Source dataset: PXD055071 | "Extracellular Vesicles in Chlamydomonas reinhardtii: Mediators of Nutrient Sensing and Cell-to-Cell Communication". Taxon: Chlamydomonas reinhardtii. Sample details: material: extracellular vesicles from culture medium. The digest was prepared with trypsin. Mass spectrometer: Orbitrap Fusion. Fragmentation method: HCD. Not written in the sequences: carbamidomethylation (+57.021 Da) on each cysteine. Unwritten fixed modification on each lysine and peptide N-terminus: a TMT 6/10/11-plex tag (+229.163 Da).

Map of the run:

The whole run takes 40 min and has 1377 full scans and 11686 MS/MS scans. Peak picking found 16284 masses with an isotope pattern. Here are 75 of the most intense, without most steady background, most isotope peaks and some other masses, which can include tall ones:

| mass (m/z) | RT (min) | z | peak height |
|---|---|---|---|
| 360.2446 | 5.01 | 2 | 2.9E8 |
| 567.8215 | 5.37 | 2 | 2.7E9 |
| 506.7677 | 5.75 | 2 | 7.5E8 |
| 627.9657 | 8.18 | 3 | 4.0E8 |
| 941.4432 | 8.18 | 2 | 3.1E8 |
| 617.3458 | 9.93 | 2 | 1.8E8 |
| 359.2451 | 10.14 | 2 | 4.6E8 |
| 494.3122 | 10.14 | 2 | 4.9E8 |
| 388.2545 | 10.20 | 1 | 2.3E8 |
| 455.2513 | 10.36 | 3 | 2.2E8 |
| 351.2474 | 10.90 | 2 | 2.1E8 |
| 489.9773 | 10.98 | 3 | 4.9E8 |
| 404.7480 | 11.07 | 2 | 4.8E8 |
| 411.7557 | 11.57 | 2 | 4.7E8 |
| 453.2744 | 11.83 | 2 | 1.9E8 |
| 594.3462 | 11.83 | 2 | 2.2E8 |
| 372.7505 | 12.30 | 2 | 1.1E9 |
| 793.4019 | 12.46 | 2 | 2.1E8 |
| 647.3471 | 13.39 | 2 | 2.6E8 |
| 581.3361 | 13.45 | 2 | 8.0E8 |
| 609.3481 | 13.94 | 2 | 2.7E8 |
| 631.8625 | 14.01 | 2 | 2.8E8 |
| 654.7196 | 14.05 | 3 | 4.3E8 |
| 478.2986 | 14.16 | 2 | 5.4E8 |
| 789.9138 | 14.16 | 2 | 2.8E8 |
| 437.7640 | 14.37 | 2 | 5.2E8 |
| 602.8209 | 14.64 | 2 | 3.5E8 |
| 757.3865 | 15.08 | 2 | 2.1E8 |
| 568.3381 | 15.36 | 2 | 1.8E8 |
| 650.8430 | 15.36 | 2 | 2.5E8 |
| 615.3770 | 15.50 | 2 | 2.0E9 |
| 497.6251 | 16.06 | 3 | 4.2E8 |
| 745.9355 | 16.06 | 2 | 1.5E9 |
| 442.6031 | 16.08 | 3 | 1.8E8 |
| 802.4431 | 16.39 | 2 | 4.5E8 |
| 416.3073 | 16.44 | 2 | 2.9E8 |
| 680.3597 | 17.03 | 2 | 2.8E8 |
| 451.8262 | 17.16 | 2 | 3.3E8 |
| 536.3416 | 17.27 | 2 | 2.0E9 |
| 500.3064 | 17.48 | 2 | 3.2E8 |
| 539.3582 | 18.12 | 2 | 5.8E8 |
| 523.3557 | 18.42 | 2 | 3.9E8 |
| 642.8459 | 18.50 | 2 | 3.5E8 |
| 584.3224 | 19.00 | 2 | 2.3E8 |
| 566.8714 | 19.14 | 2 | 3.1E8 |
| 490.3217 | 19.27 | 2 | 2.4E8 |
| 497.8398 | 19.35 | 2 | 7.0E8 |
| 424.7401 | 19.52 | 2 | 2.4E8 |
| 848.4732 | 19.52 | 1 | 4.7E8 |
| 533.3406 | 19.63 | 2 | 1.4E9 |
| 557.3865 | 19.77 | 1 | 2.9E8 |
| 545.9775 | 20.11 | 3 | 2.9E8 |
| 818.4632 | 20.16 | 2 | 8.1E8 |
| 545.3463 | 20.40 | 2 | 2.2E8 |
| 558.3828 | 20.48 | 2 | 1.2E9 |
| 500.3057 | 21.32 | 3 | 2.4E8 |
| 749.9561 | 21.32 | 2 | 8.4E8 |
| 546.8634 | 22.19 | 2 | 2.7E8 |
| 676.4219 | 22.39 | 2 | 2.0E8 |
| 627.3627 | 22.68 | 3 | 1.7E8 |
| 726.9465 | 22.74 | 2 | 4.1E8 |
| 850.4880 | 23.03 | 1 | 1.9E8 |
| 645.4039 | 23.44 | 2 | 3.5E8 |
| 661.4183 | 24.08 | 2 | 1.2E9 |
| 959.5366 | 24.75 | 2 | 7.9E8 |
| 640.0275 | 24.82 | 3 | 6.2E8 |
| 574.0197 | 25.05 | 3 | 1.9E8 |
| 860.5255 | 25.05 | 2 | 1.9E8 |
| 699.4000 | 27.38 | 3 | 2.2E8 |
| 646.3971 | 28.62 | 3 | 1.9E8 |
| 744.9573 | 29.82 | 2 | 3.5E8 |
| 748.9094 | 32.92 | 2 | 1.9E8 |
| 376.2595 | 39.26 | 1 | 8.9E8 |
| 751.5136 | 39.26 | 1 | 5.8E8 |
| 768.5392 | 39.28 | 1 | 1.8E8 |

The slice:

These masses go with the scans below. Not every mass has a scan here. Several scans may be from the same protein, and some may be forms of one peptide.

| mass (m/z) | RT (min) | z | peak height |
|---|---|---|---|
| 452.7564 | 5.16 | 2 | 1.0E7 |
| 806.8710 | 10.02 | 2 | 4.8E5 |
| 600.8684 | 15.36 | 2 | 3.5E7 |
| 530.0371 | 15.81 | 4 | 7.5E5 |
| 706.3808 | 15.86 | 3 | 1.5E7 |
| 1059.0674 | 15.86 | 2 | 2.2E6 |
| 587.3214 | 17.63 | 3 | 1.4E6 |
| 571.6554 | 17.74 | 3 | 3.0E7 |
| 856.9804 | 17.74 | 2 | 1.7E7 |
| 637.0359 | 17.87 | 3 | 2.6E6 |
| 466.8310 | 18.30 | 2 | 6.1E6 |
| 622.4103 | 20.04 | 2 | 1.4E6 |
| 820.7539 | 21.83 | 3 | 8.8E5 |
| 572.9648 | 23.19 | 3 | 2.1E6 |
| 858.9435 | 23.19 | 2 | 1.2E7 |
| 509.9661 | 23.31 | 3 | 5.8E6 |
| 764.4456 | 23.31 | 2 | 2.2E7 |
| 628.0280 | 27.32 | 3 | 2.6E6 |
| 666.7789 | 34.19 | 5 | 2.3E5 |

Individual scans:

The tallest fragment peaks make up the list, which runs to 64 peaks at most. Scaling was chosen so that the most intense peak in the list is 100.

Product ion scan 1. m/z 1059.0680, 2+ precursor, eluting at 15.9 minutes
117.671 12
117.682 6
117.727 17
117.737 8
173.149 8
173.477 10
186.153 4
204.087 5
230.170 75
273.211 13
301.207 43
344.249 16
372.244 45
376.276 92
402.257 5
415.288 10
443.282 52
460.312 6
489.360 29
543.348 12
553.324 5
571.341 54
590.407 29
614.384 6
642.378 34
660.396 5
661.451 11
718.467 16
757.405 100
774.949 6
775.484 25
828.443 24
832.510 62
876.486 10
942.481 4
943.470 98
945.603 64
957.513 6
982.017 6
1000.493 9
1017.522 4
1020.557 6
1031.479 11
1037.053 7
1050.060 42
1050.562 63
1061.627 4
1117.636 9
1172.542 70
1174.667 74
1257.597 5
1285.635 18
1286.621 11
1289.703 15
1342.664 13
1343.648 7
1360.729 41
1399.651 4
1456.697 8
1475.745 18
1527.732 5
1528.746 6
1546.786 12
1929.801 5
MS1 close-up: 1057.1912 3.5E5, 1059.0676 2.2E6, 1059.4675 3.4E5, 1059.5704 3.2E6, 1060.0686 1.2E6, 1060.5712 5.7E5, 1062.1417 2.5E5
Peak labels: [(230.170, "whole tag"), (273.211, "a1+"), (301.207, "b1+"), (344.249, "a2+"), (372.244, "b2+"), (376.276, "y1+"), (415.288, "a3+"), (443.282, "b3+"), (489.360, "y2+"), (543.348, "a4+"), (553.324, "b4-H2O+"), (571.341, "b4+"), (590.407, "y3+"), (614.384, "a5+"), (642.378, "b5+"), (661.451, "y4+"), (718.467, "y5+"), (757.405, "b6+"), (775.484, "y6+"), (828.443, "b7+"), (832.510, "y7+"), (943.470, "b8+"), (945.603, "y8+"), (1000.493, "b9+"), (1050.060, "p-H2O++"), (1050.562, "p-NH3++"), (1117.636, "y10+"), (1172.542, "b11+"), (1174.667, "y11+"), (1285.635, "b12+"), (1289.703, "y12+"), (1360.729, "y13+"), (1399.651, "b14+"), (1456.697, "b15+"), (1475.745, "y14+"), (1527.732, "b16+"), (1528.746, "b16+ isotope"), (1546.786, "y15+")]
Proposed peptides:
- AAAQADADGGDIGGGATIK - 0.99
Protein: Flagellar associated protein (CHLRE_14g614850v5, A0A2K3CXH6)

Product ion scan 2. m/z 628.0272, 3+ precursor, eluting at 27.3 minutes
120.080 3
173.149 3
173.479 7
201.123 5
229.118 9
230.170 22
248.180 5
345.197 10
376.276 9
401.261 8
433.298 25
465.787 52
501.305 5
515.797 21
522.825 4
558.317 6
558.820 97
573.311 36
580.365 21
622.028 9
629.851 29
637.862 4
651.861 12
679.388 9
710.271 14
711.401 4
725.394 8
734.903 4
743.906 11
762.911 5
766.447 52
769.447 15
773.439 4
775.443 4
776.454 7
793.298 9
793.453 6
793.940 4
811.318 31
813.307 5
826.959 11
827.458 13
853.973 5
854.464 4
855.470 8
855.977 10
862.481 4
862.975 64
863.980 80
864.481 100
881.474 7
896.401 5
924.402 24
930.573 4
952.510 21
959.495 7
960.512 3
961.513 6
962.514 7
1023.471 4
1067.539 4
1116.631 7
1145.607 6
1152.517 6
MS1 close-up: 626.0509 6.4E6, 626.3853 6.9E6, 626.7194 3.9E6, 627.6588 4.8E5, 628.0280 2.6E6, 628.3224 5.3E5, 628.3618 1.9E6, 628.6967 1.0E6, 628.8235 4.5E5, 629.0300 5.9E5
Peak labels: [(120.080, "immonium F"), (230.170, "whole tag"), (345.197, "b1+"), (376.276, "y1+"), (433.298, "y2+"), (465.787, "b4++"), (501.305, "b5++"), (558.820, "b6++"), (580.365, "y3+"), (622.028, "p-H2O+++"), (651.861, "b7++"), (725.394, "b8++"), (766.447, "y4+"), (769.447, "y9++"), (881.474, "y5+"), (930.573, "b4+"), (952.510, "y6+"), (1067.539, "y7+"), (1116.631, "b6+")]
Proposed peptides:
- DLKDADWFGK - 0.99
Protein: a variant or close relative of Uncharacterized protein (CHLRE_11g467594v5, A8JA61)

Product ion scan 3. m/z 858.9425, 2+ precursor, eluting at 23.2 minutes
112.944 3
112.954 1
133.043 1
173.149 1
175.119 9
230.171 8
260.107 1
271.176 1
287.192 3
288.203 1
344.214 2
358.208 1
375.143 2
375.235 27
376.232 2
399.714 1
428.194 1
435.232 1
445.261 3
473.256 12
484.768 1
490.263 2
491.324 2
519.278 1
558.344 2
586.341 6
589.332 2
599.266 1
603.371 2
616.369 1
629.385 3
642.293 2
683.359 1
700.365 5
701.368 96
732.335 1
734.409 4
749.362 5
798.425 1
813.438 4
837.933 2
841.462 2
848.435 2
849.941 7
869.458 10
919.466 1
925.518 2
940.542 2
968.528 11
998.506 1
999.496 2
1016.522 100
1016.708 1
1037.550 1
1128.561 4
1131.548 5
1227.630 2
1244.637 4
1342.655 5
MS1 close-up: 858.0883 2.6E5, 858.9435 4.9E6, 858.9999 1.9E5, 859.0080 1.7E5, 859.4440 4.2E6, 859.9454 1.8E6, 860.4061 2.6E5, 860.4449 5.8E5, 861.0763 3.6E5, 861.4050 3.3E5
Peak labels: [(133.043, "immonium C(cam)"), (175.119, "y1+"), (230.171, "whole tag"), (260.107, "int(VC)"), (271.176, "y2-NH3+"), (287.192, "b1+"), (288.203, "y2+"), (344.214, "b2+"), (358.208, "y3-NH3+"), (375.235, "y3+"), (428.194, "int(PAVC)"), (445.261, "a3+"), (473.256, "b3+"), (490.263, "y4+"), (558.344, "a4+"), (586.341, "b4+"), (589.332, "y5+"), (642.293, "int(PAVCVD)"), (683.359, "b5-H2O+"), (701.368, "b5+"), (732.335, "y6-NH3+"), (749.362, "y6+"), (798.425, "b6+"), (841.462, "a7+"), (848.435, "y7+"), (849.941, "p-H2O++"), (869.458, "b7+"), (919.466, "y8+"), (968.528, "b8+"), (998.506, "y9-H2O+"), (999.496, "y9-NH3+"), (1016.522, "y9+"), (1128.561, "b9+"), (1131.548, "y10+"), (1227.630, "b10+"), (1244.637, "y11+"), (1342.655, "b11+")]
Proposed peptides:
- GGELDPAVCVDSLR - 0.99
Protein: Flagellar associated protein (CHLRE_14g614850v5, A0A2K3CXH6)

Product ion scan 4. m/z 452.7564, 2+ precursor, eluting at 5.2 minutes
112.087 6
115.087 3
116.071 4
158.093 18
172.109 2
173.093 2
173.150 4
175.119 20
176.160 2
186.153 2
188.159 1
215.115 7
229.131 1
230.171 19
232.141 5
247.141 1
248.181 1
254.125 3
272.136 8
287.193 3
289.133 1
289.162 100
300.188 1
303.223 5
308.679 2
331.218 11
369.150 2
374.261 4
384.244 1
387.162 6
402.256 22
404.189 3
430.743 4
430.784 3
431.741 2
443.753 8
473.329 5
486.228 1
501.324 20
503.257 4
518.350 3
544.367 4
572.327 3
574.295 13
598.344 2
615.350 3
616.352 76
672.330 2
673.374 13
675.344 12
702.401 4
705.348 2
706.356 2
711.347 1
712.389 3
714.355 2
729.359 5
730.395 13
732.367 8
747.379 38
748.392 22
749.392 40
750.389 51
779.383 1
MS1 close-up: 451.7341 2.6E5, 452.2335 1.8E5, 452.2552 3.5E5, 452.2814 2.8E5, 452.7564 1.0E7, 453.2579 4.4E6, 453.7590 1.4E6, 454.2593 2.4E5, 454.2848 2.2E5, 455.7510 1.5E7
Peak labels: [(112.087, "immonium R-NH3"), (158.093, "y1-NH3+"), (175.119, "y1+"), (215.115, "y2-NH3+"), (230.171, "whole tag"), (232.141, "y2+"), (272.136, "y3-NH3+"), (289.162, "y3+"), (303.223, "a1+"), (331.218, "b1+"), (374.261, "a2+"), (384.244, "b2-H2O+"), (387.162, "y4-NH3+"), (402.256, "b2+"), (404.189, "y4+"), (443.753, "p-H2O++"), (473.329, "a3+"), (486.228, "y5-NH3+"), (501.324, "b3+"), (503.257, "y5+"), (574.295, "y6+"), (598.344, "b4-H2O+"), (616.352, "b4+"), (673.374, "b5+"), (702.401, "a6+"), (712.389, "b6-H2O+"), (730.395, "b6+")]
Proposed peptides:
- TAVDGGR - 0.99
Protein: Uncharacterized protein (CHLRE_11g467594v5, A8JA61)

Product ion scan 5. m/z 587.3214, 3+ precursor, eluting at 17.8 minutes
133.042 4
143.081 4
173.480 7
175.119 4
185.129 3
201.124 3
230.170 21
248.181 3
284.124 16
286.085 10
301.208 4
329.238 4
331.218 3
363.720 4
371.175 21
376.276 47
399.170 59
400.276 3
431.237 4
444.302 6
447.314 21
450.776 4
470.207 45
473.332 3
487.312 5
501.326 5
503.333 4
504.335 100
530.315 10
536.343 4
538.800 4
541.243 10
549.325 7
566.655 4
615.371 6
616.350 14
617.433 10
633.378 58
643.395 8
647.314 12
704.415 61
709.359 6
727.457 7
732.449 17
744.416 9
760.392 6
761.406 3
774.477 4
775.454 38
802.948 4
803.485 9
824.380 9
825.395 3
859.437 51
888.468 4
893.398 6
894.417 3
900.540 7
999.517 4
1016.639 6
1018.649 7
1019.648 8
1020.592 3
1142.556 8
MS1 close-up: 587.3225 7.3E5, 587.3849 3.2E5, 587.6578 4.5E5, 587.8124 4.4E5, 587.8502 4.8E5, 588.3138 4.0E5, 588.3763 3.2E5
Peak labels: [(175.119, "y1+"), (230.170, "whole tag"), (331.218, "b1+"), (431.237, "y4+"), (530.315, "b3+"), (643.395, "b4+"), (647.314, "y6+"), (760.392, "y7+"), (888.468, "y8+")]
Proposed peptides:
- TAQLTQQLTDANAR - 0.90
Protein: Uncharacterized protein (CHLRE_17g707900v5, A8IR98)

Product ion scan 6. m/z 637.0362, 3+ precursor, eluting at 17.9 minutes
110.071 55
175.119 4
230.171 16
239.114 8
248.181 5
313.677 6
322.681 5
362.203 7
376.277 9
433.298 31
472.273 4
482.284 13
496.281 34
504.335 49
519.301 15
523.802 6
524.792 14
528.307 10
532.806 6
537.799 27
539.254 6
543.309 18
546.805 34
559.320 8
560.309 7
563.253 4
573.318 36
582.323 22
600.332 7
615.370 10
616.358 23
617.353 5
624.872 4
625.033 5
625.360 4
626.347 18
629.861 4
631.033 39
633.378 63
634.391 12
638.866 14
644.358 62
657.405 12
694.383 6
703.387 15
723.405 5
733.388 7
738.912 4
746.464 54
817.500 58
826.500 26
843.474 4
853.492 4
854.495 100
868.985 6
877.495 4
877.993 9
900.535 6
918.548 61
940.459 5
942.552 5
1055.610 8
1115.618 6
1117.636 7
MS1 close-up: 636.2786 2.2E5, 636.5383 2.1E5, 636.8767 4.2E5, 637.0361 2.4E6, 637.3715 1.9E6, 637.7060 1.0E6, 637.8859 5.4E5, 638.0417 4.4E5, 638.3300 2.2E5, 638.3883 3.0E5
Peak labels: [(110.071, "immonium H"), (230.171, "whole tag"), (239.114, "int(HT)"), (376.277, "y1+"), (433.298, "y2+"), (472.273, "b4+"), (496.281, "b9++"), (504.335, "y3+"), (519.301, "y8-H2O++"), (528.307, "y8++"), (537.799, "b10-H2O++"), (543.309, "b5+"), (546.805, "b10++"), (573.318, "b11-H2O++"), (582.323, "b11++"), (615.370, "y4-H2O+"), (626.347, "b6-H2O+"), (629.861, "b12-H2O++"), (631.033, "p-H2O+++"), (633.378, "y4+"), (638.866, "b12++"), (644.358, "b6+"), (694.383, "b13-H2O++"), (703.387, "b13++"), (723.405, "b7-H2O+"), (738.912, "b14++"), (746.464, "y5+"), (817.500, "y6+"), (826.500, "a8+"), (854.495, "b8+"), (900.535, "y7-H2O+"), (918.548, "y7+"), (1055.610, "y8+")]
Proposed peptides:
- GAGGATPLHTALEAGK - 0.99
Protein: Flagellar associated protein (CHLRE_14g614850v5, A0A2K3CXH6)

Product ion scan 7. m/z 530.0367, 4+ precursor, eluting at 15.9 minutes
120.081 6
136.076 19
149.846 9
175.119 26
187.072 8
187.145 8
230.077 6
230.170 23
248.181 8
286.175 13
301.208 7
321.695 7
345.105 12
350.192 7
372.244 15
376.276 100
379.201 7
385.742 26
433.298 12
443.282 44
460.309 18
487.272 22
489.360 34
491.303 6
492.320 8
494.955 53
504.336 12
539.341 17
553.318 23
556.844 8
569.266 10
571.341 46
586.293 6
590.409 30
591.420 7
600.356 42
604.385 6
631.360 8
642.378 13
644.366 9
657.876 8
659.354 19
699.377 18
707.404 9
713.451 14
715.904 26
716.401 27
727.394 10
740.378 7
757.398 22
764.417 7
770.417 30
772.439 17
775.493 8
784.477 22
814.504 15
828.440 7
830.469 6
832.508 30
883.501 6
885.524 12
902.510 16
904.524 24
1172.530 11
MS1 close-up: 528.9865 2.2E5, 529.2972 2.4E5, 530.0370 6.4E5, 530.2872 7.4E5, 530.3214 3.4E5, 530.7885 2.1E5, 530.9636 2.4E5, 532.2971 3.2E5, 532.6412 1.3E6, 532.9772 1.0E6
Same neutral mass as scan 1, in a different charge state and at about the same time. The peaks in common include that scan's b6+, b7+, b11+, y1+, y2+, y3+, y6+ and y7+.
Peak labels: [(230.077, "int(DGG)"), (230.170, "whole tag"), (286.175, "int(ATI)"), (301.208, "b1+"), (345.105, "int(DGGD)"), (372.244, "b2+"), (376.276, "y1+"), (443.282, "b3+"), (489.360, "y2+"), (571.341, "b4+"), (590.409, "y3+"), (642.378, "b5+"), (740.378, "b6-NH3+"), (757.398, "b6+"), (775.493, "y6+"), (814.504, "y7-H2O+"), (828.440, "b7+"), (832.508, "y7+"), (1172.530, "b11+")]
Proposed peptides:
- AAAQADADGGDIGGGATIK - 0.99
Protein: Flagellar associated protein (CHLRE_14g614850v5, A0A2K3CXH6)

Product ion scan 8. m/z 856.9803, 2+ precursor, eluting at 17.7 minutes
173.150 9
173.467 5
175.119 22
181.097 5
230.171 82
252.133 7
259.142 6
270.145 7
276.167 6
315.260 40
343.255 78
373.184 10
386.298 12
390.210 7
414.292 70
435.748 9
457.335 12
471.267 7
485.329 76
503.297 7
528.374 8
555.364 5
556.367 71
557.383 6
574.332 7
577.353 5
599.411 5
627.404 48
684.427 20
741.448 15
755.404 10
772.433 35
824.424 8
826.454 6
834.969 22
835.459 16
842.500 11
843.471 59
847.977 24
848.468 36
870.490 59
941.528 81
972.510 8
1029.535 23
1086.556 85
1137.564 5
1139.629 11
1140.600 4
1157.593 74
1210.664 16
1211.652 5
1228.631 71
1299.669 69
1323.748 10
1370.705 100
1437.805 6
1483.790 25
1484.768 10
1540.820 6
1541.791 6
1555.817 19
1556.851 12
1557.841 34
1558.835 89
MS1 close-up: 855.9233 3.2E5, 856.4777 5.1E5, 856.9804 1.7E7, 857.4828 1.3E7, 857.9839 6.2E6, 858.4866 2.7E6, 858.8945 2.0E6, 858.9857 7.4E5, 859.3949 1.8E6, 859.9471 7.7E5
Peak labels: [(175.119, "y1+"), (230.171, "whole tag"), (252.133, "int(APT-H2O)"), (259.142, "y2-NH3+"), (270.145, "int(APT)"), (276.167, "y2+"), (315.260, "a1+"), (343.255, "b1+"), (373.184, "y3-NH3+"), (386.298, "a2+"), (390.210, "y3+"), (414.292, "b2+"), (457.335, "a3+"), (485.329, "b3+"), (503.297, "y4+"), (528.374, "a4+"), (556.367, "b4+"), (574.332, "y5+"), (599.411, "a5+"), (627.404, "b5+"), (684.427, "b6+"), (741.448, "b7+"), (755.404, "y7-NH3+"), (772.433, "y7+"), (842.500, "a8+"), (843.471, "y8+"), (847.977, "p-H2O++"), (848.468, "p-NH3++"), (870.490, "b8+"), (941.528, "b9+"), (972.510, "y9+"), (1029.535, "y10+"), (1086.556, "y11+"), (1139.629, "b11+"), (1157.593, "y12+"), (1210.664, "b12+"), (1228.631, "y13+"), (1299.669, "y14+"), (1323.748, "b13+"), (1370.705, "y15+"), (1437.805, "b14+")]
Proposed peptides:
- LAAAAGGEAPTALNTR - 0.99
Protein: Flagellar associated protein (CHLRE_14g614850v5, A0A2K3CXH6)

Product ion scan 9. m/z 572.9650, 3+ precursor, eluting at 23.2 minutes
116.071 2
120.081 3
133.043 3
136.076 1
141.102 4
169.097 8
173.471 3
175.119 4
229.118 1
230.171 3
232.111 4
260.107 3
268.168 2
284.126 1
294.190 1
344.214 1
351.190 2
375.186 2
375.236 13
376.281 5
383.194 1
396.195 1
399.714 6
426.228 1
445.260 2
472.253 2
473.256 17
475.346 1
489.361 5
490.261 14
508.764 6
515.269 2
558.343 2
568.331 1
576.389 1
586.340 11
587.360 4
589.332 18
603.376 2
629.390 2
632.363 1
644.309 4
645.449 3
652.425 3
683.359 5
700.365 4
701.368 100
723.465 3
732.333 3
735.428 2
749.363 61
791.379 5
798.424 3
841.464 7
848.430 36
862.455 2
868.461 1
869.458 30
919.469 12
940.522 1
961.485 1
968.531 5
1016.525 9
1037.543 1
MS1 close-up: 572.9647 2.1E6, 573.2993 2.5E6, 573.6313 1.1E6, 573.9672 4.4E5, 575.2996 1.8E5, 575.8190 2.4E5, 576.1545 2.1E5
The same neutral mass as scan 3, in a different charge state and at about the same time. Recurring here: that scan's y1+, y3+, y4+, y5+, y6+, y7+, y8+ and y9+.
Peak labels: [(133.043, "immonium C(cam)"), (141.102, "int(PA-CO)"), (169.097, "int(PA)"), (175.119, "y1+"), (229.118, "int(LD)"), (230.171, "whole tag"), (232.111, "int(VC-CO)"), (260.107, "int(VC)"), (268.168, "int(PAV)"), (284.126, "int(DPA)"), (344.214, "b2+"), (375.186, "y6++"), (375.236, "y3+"), (383.194, "int(DPAV)"), (445.260, "a3+"), (472.253, "y4-H2O+"), (473.256, "b3+"), (490.261, "y4+"), (508.764, "y9++"), (558.343, "a4+"), (568.331, "b4-H2O+"), (586.340, "b4+"), (589.332, "y5+"), (683.359, "b5-H2O+"), (701.368, "b5+"), (732.333, "y6-NH3+"), (749.363, "y6+"), (798.424, "b6+"), (841.464, "a7+"), (848.430, "y7+"), (869.458, "b7+"), (919.469, "y8+"), (968.531, "b8+"), (1016.525, "y9+")]
Proposed peptides:
- GGELDPAVCVDSLR - 0.99
Protein: Flagellar associated protein (CHLRE_14g614850v5, A0A2K3CXH6)

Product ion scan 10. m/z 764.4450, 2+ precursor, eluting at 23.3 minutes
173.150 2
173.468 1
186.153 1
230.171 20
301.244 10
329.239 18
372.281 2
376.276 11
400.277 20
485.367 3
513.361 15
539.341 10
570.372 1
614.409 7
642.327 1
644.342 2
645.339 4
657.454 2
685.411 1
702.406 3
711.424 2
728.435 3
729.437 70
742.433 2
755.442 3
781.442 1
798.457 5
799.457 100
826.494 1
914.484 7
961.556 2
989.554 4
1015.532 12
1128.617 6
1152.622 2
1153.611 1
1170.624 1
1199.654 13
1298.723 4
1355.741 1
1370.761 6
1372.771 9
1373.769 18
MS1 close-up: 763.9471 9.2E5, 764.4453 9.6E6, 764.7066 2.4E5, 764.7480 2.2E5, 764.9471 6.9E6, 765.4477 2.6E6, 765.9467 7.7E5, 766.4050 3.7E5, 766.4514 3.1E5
Peak labels: [(230.171, "whole tag"), (301.244, "a1+"), (329.239, "b1+"), (372.281, "a2+"), (376.276, "y1+"), (400.277, "b2+"), (485.367, "a3+"), (513.361, "b3+"), (539.341, "y2+"), (614.409, "b4+"), (702.406, "y3+"), (711.424, "b5-H2O+"), (729.437, "b5+"), (755.442, "p-H2O++"), (781.442, "y4-H2O+"), (799.457, "y4+"), (826.494, "b6+"), (914.484, "y5+"), (961.556, "a7+"), (989.554, "b7+"), (1015.532, "y6+"), (1128.617, "y7+"), (1152.622, "b8+"), (1199.654, "y8+")]
Proposed peptides:
- VAITDPYYK - 0.99
Protein: Flagellar associated protein (CHLRE_14g614850v5, A0A2K3CXH6)

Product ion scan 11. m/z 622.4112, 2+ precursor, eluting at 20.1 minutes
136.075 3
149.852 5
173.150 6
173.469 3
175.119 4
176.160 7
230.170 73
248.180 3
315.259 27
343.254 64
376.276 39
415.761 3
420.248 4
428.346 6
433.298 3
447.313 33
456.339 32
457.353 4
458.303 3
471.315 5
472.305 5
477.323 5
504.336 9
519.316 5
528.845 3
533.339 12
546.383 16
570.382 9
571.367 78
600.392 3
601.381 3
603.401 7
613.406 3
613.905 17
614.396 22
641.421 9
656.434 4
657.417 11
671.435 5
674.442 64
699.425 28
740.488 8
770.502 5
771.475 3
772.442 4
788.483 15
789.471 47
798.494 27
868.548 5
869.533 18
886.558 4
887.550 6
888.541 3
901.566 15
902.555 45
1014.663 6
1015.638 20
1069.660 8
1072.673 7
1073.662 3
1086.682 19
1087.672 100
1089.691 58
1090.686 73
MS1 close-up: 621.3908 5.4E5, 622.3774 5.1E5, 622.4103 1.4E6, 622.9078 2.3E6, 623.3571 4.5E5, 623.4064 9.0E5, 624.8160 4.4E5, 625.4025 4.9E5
Peak labels: [(230.170, "whole tag"), (315.259, "a1+"), (343.254, "b1+"), (376.276, "y1+"), (428.346, "a2+"), (456.339, "b2+"), (504.336, "y2+"), (570.382, "b3+"), (603.401, "y3+"), (613.406, "p-H2O++"), (641.421, "b4+"), (656.434, "y4-H2O+"), (657.417, "y4-NH3+"), (674.442, "y4+"), (740.488, "b5+"), (788.483, "y5+"), (868.548, "b6+"), (901.566, "y6+")]
Proposed peptides:
- LINAVQK - 0.99
Protein: Phospholipid scramblase (CHLRE_03g186350v5, A0A2K3DY16)

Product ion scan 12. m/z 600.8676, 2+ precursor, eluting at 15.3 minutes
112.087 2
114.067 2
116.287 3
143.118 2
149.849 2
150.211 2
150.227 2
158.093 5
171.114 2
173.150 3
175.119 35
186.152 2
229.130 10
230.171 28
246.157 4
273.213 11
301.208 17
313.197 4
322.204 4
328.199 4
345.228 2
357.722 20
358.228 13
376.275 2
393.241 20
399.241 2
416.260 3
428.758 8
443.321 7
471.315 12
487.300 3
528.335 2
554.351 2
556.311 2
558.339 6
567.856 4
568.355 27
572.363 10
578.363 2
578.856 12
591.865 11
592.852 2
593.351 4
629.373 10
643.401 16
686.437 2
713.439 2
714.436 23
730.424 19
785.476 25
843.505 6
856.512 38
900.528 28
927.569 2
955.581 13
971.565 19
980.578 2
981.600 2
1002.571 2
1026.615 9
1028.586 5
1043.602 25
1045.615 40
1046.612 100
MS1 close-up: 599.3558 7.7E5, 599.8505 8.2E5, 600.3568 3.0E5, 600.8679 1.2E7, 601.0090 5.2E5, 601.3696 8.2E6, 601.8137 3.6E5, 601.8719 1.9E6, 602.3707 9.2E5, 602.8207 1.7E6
Peak labels: [(112.087, "immonium R-NH3"), (143.118, "int(GL-CO)"), (158.093, "y1-NH3+"), (171.114, "int(GL)"), (175.119, "y1+"), (229.130, "y2-NH3+"), (230.171, "whole tag"), (246.157, "y2+"), (273.213, "a1+"), (301.208, "b1+"), (328.199, "y3-NH3+"), (345.228, "y3+"), (358.228, "b2+"), (399.241, "y4-NH3+"), (416.260, "y4+"), (443.321, "a3+"), (471.315, "b3+"), (487.300, "y5+"), (554.351, "b4-H2O+"), (558.339, "y6+"), (572.363, "b4+"), (591.865, "p-H2O++"), (629.373, "y7+"), (643.401, "b5+"), (686.437, "a6+"), (714.436, "b6+"), (730.424, "y8+"), (785.476, "b7+"), (843.505, "y9+"), (856.512, "b8+"), (900.528, "y10+"), (955.581, "b9+"), (1026.615, "b10+")]
Proposed peptides:
- AGLTAAAAVAR - 0.99
Protein: Flagellar associated protein (CHLRE_14g614850v5, A0A2K3CXH6)

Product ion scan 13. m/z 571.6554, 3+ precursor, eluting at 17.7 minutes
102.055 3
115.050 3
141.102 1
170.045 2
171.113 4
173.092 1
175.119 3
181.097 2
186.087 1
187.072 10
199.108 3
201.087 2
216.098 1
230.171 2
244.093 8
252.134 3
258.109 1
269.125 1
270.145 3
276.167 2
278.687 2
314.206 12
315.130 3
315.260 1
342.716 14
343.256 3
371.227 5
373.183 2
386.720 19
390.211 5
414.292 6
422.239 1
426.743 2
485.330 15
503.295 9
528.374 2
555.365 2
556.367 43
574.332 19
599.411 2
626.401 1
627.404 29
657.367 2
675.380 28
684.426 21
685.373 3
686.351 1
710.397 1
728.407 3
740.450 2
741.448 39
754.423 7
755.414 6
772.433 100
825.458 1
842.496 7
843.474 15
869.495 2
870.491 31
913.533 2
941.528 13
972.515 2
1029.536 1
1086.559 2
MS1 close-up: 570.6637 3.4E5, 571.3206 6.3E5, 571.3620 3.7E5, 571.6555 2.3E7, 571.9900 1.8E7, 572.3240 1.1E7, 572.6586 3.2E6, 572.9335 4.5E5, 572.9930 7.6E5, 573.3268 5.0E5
Same neutral mass as scan 8, at another charge and at about the same time. Shared peaks include scan 8's y3+, y4+, y5+, y7+, y8+, y9+, y10+ and y11+.
Peak labels: [(102.055, "immonium E"), (115.050, "int(GG)"), (171.113, "int(PT-CO)"), (173.092, "int(TA)"), (175.119, "y1+"), (181.097, "int(PT-H2O)"), (186.087, "int(AGG)"), (187.072, "int(GE)"), (199.108, "int(PT)"), (201.087, "int(EA)"), (216.098, "int(NT)"), (230.171, "whole tag"), (244.093, "int(GGE)"), (252.134, "int(APT-H2O)"), (258.109, "int(GEA)"), (270.145, "int(APT)"), (276.167, "y2+"), (315.130, "int(AGGE)"), (315.260, "a1+"), (343.256, "b1+"), (373.183, "y3-NH3+"), (386.720, "y7++"), (390.211, "y3+"), (414.292, "b2+"), (422.239, "y8++"), (485.330, "b3+"), (503.295, "y4+"), (528.374, "a4+"), (556.367, "b4+"), (574.332, "y5+"), (599.411, "a5+"), (627.404, "b5+"), (657.367, "y6-H2O+"), (675.380, "y6+"), (684.426, "b6+"), (741.448, "b7+"), (754.423, "y7-H2O+"), (755.414, "y7-NH3+"), (772.433, "y7+"), (825.458, "y8-H2O+"), (842.496, "a8+"), (843.474, "y8+"), (870.491, "b8+"), (913.533, "a9+"), (941.528, "b9+"), (972.515, "y9+"), (1029.536, "y10+"), (1086.559, "y11+")]
Proposed peptides:
- LAAAAGGEAPTALNTR - 0.99
Protein: Flagellar associated protein (CHLRE_14g614850v5, A0A2K3CXH6)

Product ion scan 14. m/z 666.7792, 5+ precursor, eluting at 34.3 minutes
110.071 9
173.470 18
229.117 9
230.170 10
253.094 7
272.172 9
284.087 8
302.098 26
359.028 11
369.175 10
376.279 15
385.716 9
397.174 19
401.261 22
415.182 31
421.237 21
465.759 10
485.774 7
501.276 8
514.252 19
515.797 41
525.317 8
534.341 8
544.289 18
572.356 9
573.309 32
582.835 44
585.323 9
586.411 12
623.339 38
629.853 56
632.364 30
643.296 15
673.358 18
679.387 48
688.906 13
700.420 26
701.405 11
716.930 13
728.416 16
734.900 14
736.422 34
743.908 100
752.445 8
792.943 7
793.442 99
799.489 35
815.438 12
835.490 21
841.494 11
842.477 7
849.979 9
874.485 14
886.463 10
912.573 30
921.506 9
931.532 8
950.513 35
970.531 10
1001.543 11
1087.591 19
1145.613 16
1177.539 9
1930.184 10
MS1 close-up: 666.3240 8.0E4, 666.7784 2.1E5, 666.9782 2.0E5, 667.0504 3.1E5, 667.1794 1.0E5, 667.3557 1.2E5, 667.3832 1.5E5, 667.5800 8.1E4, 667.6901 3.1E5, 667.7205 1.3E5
Peak labels: [(230.170, "whole tag"), (376.279, "y1+"), (586.411, "y3+"), (701.405, "b5+"), (716.930, "y9++"), (752.445, "y10++"), (874.485, "y12++"), (1001.543, "b9+")]
Proposed peptides:
- SALEASAAALAGGVALDEAGVM(+15.99)DAKPLK - 0.90
Protein: Flagellar associated protein (CHLRE_14g614850v5, A0A2K3CXH6)

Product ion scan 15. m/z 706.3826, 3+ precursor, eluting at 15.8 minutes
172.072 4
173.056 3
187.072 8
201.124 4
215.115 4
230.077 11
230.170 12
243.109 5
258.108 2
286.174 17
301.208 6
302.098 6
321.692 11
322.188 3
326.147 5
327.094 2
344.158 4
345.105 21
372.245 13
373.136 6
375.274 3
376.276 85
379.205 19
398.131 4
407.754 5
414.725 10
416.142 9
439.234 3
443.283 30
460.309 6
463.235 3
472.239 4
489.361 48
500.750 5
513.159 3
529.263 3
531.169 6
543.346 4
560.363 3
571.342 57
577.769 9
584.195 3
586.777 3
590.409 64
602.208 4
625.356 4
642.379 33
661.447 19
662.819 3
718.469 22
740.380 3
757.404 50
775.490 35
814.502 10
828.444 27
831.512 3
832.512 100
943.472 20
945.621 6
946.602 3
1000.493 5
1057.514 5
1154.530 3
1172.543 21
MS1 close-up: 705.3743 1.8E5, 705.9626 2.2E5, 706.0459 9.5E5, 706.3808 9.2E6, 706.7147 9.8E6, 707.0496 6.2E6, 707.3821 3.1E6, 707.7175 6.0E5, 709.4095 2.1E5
The same neutral mass as scan 1, at another charge and at about the same time. Recurring here: that scan's b11+, y1+, y2+, y3+, y4+, y5+, y6+ and y7+.
Peak labels: [(172.072, "int(GGG)"), (173.056, "int(DG)"), (187.072, "int(AD)"), (230.077, "int(DGG)"), (230.170, "whole tag"), (243.109, "int(GGGA)"), (258.108, "int(ADA)"), (301.208, "b1+"), (302.098, "int(DAD)"), (345.105, "int(DGGD)"), (372.245, "b2+"), (373.136, "int(ADAD)"), (376.276, "y1+"), (407.754, "y7-H2O++"), (443.283, "b3+"), (489.361, "y2+"), (543.346, "a4+"), (571.342, "b4+"), (590.409, "y3+"), (625.356, "b5-NH3+"), (642.379, "b5+"), (661.447, "y4+"), (718.469, "y5+"), (740.380, "b6-NH3+"), (757.404, "b6+"), (775.490, "y6+"), (814.502, "y7-H2O+"), (828.444, "b7+"), (832.512, "y7+"), (943.472, "b8+"), (1000.493, "b9+"), (1057.514, "b10+"), (1154.530, "b11-H2O+"), (1172.543, "b11+")]
Proposed peptides:
- AAAQADADGGDIGGGATIK - 0.99
Protein: Flagellar associated protein (CHLRE_14g614850v5, A0A2K3CXH6)

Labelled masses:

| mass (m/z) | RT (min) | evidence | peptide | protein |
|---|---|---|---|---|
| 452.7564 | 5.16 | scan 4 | TAVDGGR | Uncharacterized protein (A8JA61) |
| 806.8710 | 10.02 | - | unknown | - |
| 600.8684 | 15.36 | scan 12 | AGLTAAAAVAR | Flagellar associated protein (A0A2K3CXH6) |
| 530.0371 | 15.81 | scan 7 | AAAQADADGGDIGGGATIK | Flagellar associated protein (A0A2K3CXH6) |
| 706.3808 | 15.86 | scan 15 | AAAQADADGGDIGGGATIK | Flagellar associated protein (A0A2K3CXH6) |
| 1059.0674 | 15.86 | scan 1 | AAAQADADGGDIGGGATIK | Flagellar associated protein (A0A2K3CXH6) |
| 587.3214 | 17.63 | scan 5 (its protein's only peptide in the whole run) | TAQLTQQLTDANAR | Uncharacterized protein (A8IR98) (rests on one peptide) |
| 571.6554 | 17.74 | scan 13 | LAAAAGGEAPTALNTR | Flagellar associated protein (A0A2K3CXH6) |
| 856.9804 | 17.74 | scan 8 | LAAAAGGEAPTALNTR | Flagellar associated protein (A0A2K3CXH6) |
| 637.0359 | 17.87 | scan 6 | GAGGATPLHTALEAGK | Flagellar associated protein (A0A2K3CXH6) |
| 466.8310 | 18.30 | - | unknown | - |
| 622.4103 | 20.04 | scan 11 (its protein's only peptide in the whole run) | LINAVQK | Phospholipid scramblase (A0A2K3DY16) (rests on one peptide) |
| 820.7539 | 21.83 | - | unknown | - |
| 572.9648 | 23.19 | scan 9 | GGELDPAVCVDSLR | Flagellar associated protein (A0A2K3CXH6) |
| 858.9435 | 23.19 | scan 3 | GGELDPAVCVDSLR | Flagellar associated protein (A0A2K3CXH6) |
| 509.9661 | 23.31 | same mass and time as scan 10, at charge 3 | VAITDPYYK | Flagellar associated protein (A0A2K3CXH6) |
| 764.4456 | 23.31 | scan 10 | VAITDPYYK | Flagellar associated protein (A0A2K3CXH6) |
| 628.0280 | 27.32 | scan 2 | DLKDADWFGK | a variant or close relative of Uncharacterized protein (A8JA61) |
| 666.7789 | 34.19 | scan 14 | SALEASAAALAGGVALDEAGVM(+15.99)DAKPLK | Flagellar associated protein (A0A2K3CXH6) |

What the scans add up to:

- Scans 1, 3, 6, 7, 8, 9, 10, 12, 13, 14 and 15: 7 peptides of Flagellar associated protein (CHLRE_14g614850v5, A0A2K3CXH6). These scans cover residues 102-117, 173-183, 193-208, 278-291, 747-765, 1232-1240 and 1896-1923 of its 2057 residues.
- Scans 2 and 4: 2 peptides of Uncharacterized protein (CHLRE_11g467594v5, A8JA61) or of its close relatives.